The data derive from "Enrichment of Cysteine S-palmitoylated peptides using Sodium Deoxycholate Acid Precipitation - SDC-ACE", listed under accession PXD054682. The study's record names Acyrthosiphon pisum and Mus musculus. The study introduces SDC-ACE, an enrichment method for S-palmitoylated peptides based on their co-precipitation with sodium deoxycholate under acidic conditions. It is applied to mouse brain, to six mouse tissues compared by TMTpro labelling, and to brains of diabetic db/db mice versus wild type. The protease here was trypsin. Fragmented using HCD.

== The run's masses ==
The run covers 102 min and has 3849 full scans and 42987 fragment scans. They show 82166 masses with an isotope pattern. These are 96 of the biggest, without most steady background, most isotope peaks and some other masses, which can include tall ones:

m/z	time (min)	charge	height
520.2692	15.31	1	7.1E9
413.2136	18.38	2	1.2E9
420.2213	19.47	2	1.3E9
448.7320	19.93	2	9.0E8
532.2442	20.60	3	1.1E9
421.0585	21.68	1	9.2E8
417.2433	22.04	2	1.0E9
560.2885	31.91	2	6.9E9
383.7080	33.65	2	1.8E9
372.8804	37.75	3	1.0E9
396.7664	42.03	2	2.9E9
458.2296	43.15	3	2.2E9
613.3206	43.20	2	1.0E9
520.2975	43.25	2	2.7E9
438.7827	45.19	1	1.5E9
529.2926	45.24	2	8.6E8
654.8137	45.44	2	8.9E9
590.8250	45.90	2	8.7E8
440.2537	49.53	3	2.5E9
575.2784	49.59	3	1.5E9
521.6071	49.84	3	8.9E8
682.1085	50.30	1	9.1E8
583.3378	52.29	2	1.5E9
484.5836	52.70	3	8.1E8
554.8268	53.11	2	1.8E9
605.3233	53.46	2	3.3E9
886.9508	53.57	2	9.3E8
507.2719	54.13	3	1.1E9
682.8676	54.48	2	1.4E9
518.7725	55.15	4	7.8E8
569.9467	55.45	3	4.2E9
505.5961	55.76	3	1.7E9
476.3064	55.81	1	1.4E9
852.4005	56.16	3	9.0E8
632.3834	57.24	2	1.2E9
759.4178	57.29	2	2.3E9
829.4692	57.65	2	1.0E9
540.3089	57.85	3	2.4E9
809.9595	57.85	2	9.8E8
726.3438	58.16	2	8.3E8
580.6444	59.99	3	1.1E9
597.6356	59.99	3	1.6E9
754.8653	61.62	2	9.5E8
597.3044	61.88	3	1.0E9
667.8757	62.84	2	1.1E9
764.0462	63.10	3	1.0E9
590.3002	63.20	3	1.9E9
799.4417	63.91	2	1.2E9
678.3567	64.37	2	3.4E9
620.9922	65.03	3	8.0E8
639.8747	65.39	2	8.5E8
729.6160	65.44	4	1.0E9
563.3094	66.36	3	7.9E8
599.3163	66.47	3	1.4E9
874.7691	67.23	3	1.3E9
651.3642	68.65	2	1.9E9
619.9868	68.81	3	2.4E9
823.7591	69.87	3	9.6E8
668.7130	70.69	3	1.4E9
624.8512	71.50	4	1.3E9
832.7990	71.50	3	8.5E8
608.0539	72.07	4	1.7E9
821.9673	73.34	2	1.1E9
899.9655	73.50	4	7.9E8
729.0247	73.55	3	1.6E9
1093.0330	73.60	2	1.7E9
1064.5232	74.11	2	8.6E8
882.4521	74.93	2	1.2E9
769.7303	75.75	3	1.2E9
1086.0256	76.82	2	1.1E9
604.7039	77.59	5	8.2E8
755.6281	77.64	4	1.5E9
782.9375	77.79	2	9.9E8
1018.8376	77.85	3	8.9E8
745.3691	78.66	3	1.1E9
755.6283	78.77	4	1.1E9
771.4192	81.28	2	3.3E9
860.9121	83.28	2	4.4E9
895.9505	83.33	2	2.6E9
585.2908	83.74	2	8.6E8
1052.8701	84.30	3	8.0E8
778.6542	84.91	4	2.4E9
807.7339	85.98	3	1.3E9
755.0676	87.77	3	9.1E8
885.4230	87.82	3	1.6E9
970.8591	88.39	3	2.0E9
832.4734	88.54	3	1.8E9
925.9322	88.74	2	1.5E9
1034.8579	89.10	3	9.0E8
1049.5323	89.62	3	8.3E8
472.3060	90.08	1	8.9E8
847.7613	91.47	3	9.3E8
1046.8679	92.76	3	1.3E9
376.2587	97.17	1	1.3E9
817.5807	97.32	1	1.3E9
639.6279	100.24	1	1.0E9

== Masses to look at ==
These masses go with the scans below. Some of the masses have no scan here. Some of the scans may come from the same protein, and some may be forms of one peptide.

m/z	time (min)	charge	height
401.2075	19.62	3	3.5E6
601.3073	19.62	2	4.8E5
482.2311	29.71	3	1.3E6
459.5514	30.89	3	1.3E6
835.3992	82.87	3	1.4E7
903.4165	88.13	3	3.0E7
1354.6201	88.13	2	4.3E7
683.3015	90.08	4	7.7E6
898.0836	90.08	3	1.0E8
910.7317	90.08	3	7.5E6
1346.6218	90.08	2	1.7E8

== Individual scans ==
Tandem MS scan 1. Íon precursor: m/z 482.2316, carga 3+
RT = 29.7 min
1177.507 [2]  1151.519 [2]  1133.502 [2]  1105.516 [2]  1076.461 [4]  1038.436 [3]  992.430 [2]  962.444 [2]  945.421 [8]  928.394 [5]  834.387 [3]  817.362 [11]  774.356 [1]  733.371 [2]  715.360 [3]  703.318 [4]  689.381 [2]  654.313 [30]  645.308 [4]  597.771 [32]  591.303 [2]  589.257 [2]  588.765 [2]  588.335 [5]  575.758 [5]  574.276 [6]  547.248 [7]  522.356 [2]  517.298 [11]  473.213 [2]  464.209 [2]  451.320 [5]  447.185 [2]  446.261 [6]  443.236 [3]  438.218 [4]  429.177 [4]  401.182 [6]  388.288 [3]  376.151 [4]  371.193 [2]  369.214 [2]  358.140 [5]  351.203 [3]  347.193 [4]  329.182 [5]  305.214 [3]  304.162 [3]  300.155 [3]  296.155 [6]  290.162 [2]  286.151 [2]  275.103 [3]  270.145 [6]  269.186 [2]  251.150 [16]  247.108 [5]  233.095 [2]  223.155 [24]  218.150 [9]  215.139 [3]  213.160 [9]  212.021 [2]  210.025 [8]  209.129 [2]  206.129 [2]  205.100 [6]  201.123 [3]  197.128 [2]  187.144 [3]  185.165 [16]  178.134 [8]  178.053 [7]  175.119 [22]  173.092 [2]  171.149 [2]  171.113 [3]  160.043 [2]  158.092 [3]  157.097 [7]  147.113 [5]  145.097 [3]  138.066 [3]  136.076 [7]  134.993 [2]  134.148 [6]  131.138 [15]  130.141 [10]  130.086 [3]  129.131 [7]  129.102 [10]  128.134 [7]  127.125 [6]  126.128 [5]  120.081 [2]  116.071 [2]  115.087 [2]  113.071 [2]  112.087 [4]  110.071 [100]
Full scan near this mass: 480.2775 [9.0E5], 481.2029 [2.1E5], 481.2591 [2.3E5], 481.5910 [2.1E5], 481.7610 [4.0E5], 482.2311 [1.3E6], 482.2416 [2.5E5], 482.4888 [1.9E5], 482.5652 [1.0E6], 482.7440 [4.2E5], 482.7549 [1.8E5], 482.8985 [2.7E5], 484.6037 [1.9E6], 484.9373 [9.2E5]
Putative IDs:
* HLTMQNEMRER, probability 99%
Source protein: Plasminogen receptor (KT) (Plgrkt, Q9D3P8)
Peaks accounted for: y1 (175.119), y2 (304.162), y4 (591.303), y4++ (296.155), y6 (834.387), y7 (962.444), y8++ (547.248), y9++ (597.771), y10++ (654.313), b2 (251.150), y1-NH3 (158.092), y2-H2O (286.151), y3-NH3 (443.236), y4-NH3 (574.276), y5-NH3 (703.318), y6-NH3 (817.362), y7-NH3 (945.421), y7-NH3++ (473.213), y8-NH3 (1076.461), y9-NH3 (1177.507), y9-H2O++ (588.765), y9-NH3++ (589.257), y10-H2O++ (645.308), a2 (223.155), int(LT-CO) (187.144), int(LT-H2O) (197.128), int(TM-CO) (205.100), int(LT) (215.139), int(TM) (233.095), imm H (110.071), imm R-NH3 (112.087)

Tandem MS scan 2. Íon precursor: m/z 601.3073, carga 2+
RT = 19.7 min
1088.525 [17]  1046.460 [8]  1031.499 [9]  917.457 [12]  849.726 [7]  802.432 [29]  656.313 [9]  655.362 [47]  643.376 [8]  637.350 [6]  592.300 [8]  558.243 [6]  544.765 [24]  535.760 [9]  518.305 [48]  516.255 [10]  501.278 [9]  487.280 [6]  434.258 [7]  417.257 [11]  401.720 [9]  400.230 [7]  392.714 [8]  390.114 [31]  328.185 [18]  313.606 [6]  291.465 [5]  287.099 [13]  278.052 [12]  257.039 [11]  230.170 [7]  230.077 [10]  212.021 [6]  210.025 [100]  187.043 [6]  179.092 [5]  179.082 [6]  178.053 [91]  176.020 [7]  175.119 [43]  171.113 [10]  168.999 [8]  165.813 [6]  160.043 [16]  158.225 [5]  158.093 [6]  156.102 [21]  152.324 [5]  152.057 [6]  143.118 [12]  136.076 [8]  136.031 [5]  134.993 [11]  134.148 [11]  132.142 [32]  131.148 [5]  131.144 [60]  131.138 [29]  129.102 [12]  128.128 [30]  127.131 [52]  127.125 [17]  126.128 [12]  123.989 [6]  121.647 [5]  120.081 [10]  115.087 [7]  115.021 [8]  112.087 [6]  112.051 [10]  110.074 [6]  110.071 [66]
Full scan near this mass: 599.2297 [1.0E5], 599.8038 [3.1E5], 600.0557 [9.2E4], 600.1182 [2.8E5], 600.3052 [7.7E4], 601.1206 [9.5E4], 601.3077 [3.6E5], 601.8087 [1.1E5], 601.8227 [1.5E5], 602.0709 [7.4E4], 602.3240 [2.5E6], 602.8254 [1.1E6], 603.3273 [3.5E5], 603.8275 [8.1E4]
Putative IDs:
* LGNDFHTNKR, probability 99%
Source protein: Small ribosomal subunit protein eS17 (Rps17, P63276)
Peaks accounted for: y1 (175.119), y3 (417.257), y4 (518.305), y5 (655.362), y5++ (328.185), y6 (802.432), y6++ (401.720), y7 (917.457), y8 (1031.499), y8++ (516.255), y9 (1088.525), y9++ (544.765), b2 (171.113), y1-NH3 (158.093), y3-NH3 (400.230), y4-NH3 (501.278), y5-H2O (637.350), y6-H2O++ (392.714), y9-H2O++ (535.760), a2 (143.118), precursor-H2O++ (592.300), int(GND) (287.099), imm H (110.071), imm R-NH3 (112.087), imm F (120.081)

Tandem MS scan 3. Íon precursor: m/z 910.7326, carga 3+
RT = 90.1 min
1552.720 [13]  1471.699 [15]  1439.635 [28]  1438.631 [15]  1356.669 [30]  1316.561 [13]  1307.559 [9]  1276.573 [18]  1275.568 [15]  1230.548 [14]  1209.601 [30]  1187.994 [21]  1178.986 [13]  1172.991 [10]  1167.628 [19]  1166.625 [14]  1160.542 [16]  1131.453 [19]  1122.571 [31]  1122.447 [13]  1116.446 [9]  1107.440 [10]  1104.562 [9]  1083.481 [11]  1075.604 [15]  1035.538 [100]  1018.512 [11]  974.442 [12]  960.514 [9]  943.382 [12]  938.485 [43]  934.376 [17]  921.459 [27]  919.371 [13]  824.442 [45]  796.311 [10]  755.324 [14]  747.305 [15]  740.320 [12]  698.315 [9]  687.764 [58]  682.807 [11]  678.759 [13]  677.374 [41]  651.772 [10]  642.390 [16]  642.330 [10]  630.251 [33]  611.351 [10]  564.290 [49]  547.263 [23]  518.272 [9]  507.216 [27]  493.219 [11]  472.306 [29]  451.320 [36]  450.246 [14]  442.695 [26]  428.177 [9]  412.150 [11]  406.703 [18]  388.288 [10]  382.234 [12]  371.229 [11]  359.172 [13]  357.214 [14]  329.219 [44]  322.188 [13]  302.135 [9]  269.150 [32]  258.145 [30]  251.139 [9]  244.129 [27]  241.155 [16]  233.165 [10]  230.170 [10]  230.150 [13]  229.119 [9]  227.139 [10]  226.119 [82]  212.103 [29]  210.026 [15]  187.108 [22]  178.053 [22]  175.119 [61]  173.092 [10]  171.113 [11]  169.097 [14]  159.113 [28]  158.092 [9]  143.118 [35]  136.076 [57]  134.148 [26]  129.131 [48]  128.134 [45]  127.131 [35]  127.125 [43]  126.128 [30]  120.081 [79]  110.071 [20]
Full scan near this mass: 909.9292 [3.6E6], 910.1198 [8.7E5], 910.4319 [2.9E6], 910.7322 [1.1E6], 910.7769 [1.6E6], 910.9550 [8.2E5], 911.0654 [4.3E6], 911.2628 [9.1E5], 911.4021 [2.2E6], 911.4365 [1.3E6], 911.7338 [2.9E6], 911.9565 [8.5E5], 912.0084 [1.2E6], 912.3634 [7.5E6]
Putative IDs:
* VSGILFNDEMDDFSSPNFINQFR with a calcium ion in place of two protons (+37.947 Da); the site is not settled, probability 90%
Source protein: Glutathione hydrolase 1 proenzyme (Ggt1, Q60928)
Peaks accounted for: y1 (175.119), y2 (322.188), y3 (450.246), y4 (564.290), y5 (677.374), y6 (824.442), y7 (938.485), y8 (1035.538), y8++ (518.272), y9 (1122.571), y10 (1209.601), y11 (1356.669), y12 (1471.699), b2 (187.108), b3 (244.129), b4 (357.214), y1-NH3 (158.092), y4-NH3 (547.263), y7-NH3 (921.459), y8-NH3 (1018.512), y9-H2O (1104.562), y15-NH3++ (934.376), y18-NH3++ (1122.447), y19-NH3++ (1178.986), y22-NH3++ (1307.559), b2-H2O (169.097), b3-H2O (226.119), a2 (159.113), a4 (329.219), int(SGI) (258.145), int(PNF) (359.172), int(SGIL) (371.229), imm F (120.081)

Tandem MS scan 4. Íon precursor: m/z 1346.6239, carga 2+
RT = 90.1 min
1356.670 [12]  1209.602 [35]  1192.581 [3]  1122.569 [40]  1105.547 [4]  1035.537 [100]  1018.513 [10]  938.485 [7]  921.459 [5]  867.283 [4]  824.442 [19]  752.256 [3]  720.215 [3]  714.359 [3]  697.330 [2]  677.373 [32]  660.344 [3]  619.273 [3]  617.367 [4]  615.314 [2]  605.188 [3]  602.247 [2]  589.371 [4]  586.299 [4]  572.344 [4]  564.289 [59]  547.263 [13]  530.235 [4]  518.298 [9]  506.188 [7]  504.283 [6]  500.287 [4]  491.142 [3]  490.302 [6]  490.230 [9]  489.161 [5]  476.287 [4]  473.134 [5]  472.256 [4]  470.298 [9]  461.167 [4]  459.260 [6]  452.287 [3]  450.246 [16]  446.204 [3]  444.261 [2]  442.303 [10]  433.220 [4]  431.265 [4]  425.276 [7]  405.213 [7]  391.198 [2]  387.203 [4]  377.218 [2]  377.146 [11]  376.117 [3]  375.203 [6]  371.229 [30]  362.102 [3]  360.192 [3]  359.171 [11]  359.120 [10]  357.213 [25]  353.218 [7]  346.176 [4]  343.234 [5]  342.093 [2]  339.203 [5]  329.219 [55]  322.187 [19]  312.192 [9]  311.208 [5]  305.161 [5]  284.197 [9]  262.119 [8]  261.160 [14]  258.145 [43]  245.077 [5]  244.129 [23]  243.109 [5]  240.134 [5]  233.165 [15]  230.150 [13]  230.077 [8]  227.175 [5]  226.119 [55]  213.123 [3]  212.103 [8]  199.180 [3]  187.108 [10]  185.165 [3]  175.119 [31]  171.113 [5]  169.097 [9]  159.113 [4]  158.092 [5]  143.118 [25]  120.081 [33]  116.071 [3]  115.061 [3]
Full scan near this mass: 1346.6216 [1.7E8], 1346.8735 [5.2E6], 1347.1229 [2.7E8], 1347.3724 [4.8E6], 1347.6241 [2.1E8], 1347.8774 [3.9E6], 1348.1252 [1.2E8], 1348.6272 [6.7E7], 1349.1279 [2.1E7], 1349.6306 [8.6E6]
Against scan 3, this peptide measures about 37.94 Da lighter. Shared peaks include scan 3's y4, y5, y6, y7, y8, y9, y10 and y11.
Putative IDs:
* VSGILFNDEMDDFSSPNFINQFR, probability 99%
Source protein: Glutathione hydrolase 1 proenzyme (Ggt1, Q60928)
Peaks accounted for: y1 (175.119), y2 (322.187), y3 (450.246), y4 (564.289), y5 (677.373), y6 (824.442), y7 (938.485), y8 (1035.537), y9 (1122.569), y10 (1209.602), y11 (1356.670), b2 (187.108), b3 (244.129), b4 (357.213), b5 (470.298), b6 (617.367), y1-NH3 (158.092), y2-NH3 (305.161), y3-NH3 (433.220), y4-NH3 (547.263), y5-NH3 (660.344), y7-NH3 (921.459), y8-NH3 (1018.513), y9-NH3 (1105.547), y10-NH3 (1192.581), b2-H2O (169.097), b3-H2O (226.119), b4-H2O (339.203), b5-H2O (452.287), a2 (159.113), a4 (329.219), a5 (442.303), a6 (589.371), int(GI-CO) (143.118), int(GI) (171.113), int(IL-CO) (199.180), int(PN) (212.103), int(IL) (227.175), int(ND) (230.077), int(LF-CO) (233.165), int(SGI-H2O) (240.134), int(NQ) (243.109), int(DE) (245.077), int(SGI) (258.145), int(LF) (261.160), int(FN) (262.119), int(GIL) (284.197), int(NDE) (359.120), int(PNF) (359.171), int(MDD) (362.102), int(SGIL) (371.229), int(LFN) (375.203), int(DEM) (376.117), int(FND) (377.146), int(GILF) (431.265), int(SPNF) (446.204), int(PNFI) (472.256), int(LFND) (490.230), int(DEMD) (491.142), int(FNDE) (506.188), int(PNFIN) (586.299), int(PNFINQ) (714.359), imm F (120.081)

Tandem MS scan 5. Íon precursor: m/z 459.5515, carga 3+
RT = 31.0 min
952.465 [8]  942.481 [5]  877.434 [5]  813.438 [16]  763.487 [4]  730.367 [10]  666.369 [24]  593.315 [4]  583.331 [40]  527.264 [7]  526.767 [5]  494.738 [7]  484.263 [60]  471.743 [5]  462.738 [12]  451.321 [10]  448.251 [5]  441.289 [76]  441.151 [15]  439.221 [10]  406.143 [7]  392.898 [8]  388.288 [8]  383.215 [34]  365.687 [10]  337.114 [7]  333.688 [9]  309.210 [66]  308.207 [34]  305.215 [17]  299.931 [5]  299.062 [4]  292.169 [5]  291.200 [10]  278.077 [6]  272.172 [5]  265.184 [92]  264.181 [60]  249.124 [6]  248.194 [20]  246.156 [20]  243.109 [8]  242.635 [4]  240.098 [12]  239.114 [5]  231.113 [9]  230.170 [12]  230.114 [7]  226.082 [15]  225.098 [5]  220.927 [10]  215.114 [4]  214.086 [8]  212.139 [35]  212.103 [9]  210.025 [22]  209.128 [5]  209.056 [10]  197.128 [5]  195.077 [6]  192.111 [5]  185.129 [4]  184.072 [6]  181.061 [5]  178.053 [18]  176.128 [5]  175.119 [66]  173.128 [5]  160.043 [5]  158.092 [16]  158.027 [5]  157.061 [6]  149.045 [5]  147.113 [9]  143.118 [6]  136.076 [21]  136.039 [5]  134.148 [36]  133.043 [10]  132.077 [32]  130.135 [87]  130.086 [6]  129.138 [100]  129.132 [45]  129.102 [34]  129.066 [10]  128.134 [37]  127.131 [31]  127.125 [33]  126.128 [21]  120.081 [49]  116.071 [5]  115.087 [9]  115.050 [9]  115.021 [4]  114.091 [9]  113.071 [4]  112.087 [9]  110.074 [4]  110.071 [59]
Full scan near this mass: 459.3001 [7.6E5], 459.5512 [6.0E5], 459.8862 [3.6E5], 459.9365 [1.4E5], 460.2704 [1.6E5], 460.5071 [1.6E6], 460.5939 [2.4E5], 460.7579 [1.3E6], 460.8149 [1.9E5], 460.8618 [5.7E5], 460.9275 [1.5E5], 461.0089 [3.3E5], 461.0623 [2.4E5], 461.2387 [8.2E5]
Putative IDs:
* NQQEFM[+15.9949]VTHAR, probability 99%
Source protein: Plasminogen receptor (KT) (Plgrkt, Q9D3P8)
Peaks accounted for: y1 (175.119), y2 (246.156), y3 (383.215), y3++ (192.111), y4 (484.263), y4++ (242.635), y5 (583.331), y5++ (292.169), y6 (730.367), y6++ (365.687), y7 (877.434), y7++ (439.221), b2 (243.109), y1-NH3 (158.092), y6-CH4SO (666.369), y6-CH4SO++ (333.688), y7-CH4SO (813.438), y8-CH4SO (942.481), y8-H2O++ (494.738), b2-H2O (225.098), b2-NH3 (226.082), a2 (215.114), imm H (110.071), imm R-NH3 (112.087), imm F (120.081)

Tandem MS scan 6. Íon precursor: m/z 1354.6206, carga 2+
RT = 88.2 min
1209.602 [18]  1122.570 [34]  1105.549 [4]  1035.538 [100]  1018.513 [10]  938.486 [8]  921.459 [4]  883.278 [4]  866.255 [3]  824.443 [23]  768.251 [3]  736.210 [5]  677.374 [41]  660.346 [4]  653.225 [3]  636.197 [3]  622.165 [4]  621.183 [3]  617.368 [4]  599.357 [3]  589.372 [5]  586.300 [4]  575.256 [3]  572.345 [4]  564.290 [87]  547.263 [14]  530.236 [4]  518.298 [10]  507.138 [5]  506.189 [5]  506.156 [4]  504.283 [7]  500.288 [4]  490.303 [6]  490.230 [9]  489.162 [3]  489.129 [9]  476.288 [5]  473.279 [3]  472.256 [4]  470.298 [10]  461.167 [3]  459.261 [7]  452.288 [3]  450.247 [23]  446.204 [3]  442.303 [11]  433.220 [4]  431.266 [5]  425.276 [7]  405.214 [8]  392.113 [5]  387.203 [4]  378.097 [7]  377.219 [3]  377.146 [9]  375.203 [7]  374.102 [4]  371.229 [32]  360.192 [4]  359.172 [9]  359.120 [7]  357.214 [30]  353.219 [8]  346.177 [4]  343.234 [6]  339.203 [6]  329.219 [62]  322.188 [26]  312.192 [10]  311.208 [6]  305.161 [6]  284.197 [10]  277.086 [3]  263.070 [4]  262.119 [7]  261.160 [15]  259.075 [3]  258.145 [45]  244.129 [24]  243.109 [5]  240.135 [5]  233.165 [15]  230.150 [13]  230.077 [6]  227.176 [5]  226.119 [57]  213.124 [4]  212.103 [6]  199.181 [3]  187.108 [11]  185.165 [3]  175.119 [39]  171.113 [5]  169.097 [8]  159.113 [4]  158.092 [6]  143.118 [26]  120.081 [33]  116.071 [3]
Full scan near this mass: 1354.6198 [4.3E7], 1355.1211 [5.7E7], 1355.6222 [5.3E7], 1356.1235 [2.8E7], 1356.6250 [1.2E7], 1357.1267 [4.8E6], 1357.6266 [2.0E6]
Relative to scan 4, the neutral mass is about 15.99 Da heavier. Recurring here: that scan's y3, y4, y5, y6, y7, y8, y9 and y10.
Putative IDs:
* VSGILFNDEM[+15.9949]DDFSSPNFINQFR, probability 99%
Source protein: Glutathione hydrolase 1 proenzyme (Ggt1, Q60928)
Peaks accounted for: y1 (175.119), y2 (322.188), y3 (450.247), y4 (564.290), y5 (677.374), y6 (824.443), y7 (938.486), y8 (1035.538), y9 (1122.570), y10 (1209.602), b2 (187.108), b3 (244.129), b4 (357.214), b5 (470.298), b6 (617.368), y1-NH3 (158.092), y2-NH3 (305.161), y3-NH3 (433.220), y4-NH3 (547.263), y5-NH3 (660.346), y7-NH3 (921.459), y8-NH3 (1018.513), y9-NH3 (1105.549), b2-H2O (169.097), b3-H2O (226.119), b4-H2O (339.203), b5-H2O (452.288), b6-H2O (599.357), a2 (159.113), a4 (329.219), a5 (442.303), a6 (589.372), int(GI-CO) (143.118), int(GI) (171.113), int(IL-CO) (199.181), int(PN) (212.103), int(IL) (227.176), int(ND) (230.077), int(LF-CO) (233.165), int(SGI-H2O) (240.135), int(NQ) (243.109), int(SGI) (258.145), int(EM[+15.9949]-H2O) (259.075), int(LF) (261.160), int(FN) (262.119), int(M[+15.9949]D) (263.070), int(EM[+15.9949]) (277.086), int(GIL) (284.197), int(NDE) (359.120), int(PNF) (359.172), int(SGIL) (371.229), int(DEM[+15.9949]-H2O) (374.102), int(LFN) (375.203), int(FND) (377.146), int(M[+15.9949]DD) (378.097), int(DEM[+15.9949]) (392.113), int(GILF) (431.266), int(SPNF) (446.204), int(PNFI) (472.256), int(LFND) (490.230), int(NDEM[+15.9949]) (506.156), int(FNDE) (506.189), int(DEM[+15.9949]D) (507.138), int(PNFIN) (586.300), imm F (120.081)

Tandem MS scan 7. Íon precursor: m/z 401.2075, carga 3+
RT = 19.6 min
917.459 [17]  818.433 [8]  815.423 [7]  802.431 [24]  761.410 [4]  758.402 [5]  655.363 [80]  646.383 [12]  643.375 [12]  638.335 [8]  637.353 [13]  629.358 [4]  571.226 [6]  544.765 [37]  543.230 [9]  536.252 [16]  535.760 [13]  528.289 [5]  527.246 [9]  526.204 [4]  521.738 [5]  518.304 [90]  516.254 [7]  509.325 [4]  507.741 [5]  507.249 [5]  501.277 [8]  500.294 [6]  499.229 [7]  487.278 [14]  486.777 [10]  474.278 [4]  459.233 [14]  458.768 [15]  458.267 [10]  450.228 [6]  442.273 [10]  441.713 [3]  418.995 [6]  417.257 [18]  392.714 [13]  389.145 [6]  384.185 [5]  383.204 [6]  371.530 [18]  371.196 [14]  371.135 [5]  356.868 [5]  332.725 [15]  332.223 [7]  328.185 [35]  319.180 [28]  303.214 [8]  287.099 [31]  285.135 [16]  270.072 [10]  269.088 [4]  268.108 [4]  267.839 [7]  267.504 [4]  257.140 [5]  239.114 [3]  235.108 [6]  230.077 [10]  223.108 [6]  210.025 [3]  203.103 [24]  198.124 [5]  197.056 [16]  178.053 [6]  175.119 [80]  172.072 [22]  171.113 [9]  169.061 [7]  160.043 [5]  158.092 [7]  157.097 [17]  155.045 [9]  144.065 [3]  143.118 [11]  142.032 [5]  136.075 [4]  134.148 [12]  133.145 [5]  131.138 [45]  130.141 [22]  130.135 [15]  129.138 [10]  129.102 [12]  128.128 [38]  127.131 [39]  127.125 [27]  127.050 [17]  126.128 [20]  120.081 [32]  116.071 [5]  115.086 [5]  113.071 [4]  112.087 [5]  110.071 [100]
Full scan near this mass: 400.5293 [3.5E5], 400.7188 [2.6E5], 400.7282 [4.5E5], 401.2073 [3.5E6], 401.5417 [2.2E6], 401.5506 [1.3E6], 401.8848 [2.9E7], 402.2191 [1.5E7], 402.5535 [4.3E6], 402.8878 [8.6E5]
Same neutral mass as scan 2, at another charge and at about the same time. The peaks in common include that scan's y3, y4, y5, y5++, y6, y7, y8++ and y9++.
Putative IDs:
* LGNDFHTNKR, probability 99%
Source protein: Small ribosomal subunit protein eS17 (Rps17, P63276)
Peaks accounted for: y1 (175.119), y2 (303.214), y3 (417.257), y4 (518.304), y5 (655.363), y5++ (328.185), y6 (802.431), y7 (917.459), y7++ (459.233), y8++ (516.254), y9++ (544.765), b2 (171.113), y1-NH3 (158.092), y4-H2O (500.294), y4-NH3 (501.277), y5-H2O (637.353), y5-NH3 (638.335), y5-H2O++ (319.180), y6-H2O++ (392.714), y7-H2O++ (450.228), y8-H2O++ (507.249), y8-NH3++ (507.741), y9-H2O++ (535.760), y9-NH3++ (536.252), a2 (143.118), int(GN) (172.072), int(ND) (230.077), int(HT) (239.114), int(FH-CO) (257.140), int(FH) (285.135), int(GND) (287.099), imm H (110.071), imm R-NH3 (112.087), imm F (120.081)

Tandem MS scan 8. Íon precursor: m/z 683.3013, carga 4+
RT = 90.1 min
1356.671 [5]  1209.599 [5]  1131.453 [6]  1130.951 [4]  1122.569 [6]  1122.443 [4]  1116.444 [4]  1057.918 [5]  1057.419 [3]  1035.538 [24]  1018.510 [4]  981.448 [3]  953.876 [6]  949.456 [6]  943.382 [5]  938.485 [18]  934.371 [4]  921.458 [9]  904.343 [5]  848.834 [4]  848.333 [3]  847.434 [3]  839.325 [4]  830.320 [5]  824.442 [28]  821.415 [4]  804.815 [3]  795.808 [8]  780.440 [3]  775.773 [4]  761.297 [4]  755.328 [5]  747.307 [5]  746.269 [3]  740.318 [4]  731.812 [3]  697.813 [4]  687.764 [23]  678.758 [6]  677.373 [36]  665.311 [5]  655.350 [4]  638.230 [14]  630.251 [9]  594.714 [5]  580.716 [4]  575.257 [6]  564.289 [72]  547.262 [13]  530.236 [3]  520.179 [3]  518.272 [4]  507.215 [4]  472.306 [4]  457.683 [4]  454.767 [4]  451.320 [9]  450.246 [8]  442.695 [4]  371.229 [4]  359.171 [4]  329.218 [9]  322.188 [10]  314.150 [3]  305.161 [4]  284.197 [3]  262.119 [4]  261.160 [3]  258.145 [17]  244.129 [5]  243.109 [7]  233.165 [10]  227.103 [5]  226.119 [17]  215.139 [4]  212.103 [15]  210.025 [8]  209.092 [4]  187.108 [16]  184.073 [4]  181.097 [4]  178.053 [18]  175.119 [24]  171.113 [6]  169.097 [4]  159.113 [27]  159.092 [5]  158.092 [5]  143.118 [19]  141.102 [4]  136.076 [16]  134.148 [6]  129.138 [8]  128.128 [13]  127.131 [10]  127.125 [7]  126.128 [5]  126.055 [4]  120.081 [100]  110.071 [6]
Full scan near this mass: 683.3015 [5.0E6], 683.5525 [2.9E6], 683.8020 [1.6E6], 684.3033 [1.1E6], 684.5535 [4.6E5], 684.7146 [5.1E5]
The same neutral mass as scan 3, in a different charge state and at about the same time. A modification may sit on another residue here, which would move the fragments between the two sites. Recurring here: that scan's y5, y6, y7, y8, y8++, y9, y10 and y11.
Putative IDs:
* VSGILFNDEMDDFSSPNFINQFR with a calcium ion in place of two protons (+37.947 Da) (unlocalised), probability 90%
Source protein: Glutathione hydrolase 1 proenzyme (Ggt1, Q60928)
Peaks accounted for: y1 (175.119), y2 (322.188), y3 (450.246), y4 (564.289), y5 (677.373), y6 (824.442), y7 (938.485), y8 (1035.538), y8++ (518.272), y9 (1122.569), y10 (1209.599), y11 (1356.671), y17++ (1057.419), y18++ (1130.951), b2 (187.108), b3 (244.129), y1-NH3 (158.092), y2-NH3 (305.161), y4-NH3 (547.262), y7-NH3 (921.458), y8-NH3 (1018.510), y18-NH3++ (1122.443), b2-H2O (169.097), b3-H2O (226.119), a2 (159.113), int(GI-CO) (143.118), int(GI) (171.113), int(PN) (212.103), int(LF-CO) (233.165), int(NQ) (243.109), int(SGI) (258.145), int(LF) (261.160), int(FN) (262.119), int(GIL) (284.197), int(PNF) (359.171), int(SGIL) (371.229), imm F (120.081), y17++ 13C (1057.918), y18++ 13C (1131.453)

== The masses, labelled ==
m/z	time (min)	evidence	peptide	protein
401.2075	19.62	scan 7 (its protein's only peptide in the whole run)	LGNDFHTNKR	Rps17 (rests on one peptide)
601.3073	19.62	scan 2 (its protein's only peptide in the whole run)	LGNDFHTNKR	Rps17 (rests on one peptide)
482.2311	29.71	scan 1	HLTMQNEMRER	Plgrkt
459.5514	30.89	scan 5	NQQEFM[+15.9949]VTHAR	Plgrkt
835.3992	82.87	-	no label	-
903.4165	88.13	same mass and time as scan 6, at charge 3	VSGILFNDEM[+15.9949]DDFSSPNFINQFR	Ggt1
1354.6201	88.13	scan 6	VSGILFNDEM[+15.9949]DDFSSPNFINQFR	Ggt1
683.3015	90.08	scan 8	VSGILFNDEMDDFSSPNFINQFR, carrying a calcium ion in place of two protons (+37.947 Da) at an undetermined site	Ggt1
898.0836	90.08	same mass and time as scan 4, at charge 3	VSGILFNDEMDDFSSPNFINQFR	Ggt1
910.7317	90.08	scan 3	VSGILFNDEMDDFSSPNFINQFR and a calcium ion in place of two protons (+37.947 Da), position not fixed by the fragments	Ggt1
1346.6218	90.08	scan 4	VSGILFNDEMDDFSSPNFINQFR	Ggt1

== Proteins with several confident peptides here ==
- Scans 1 and 5: 2 peptides of Plasminogen receptor (KT) (Plgrkt, Q9D3P8). These scans cover residues 15-25 and 31-41 of its 147 residues.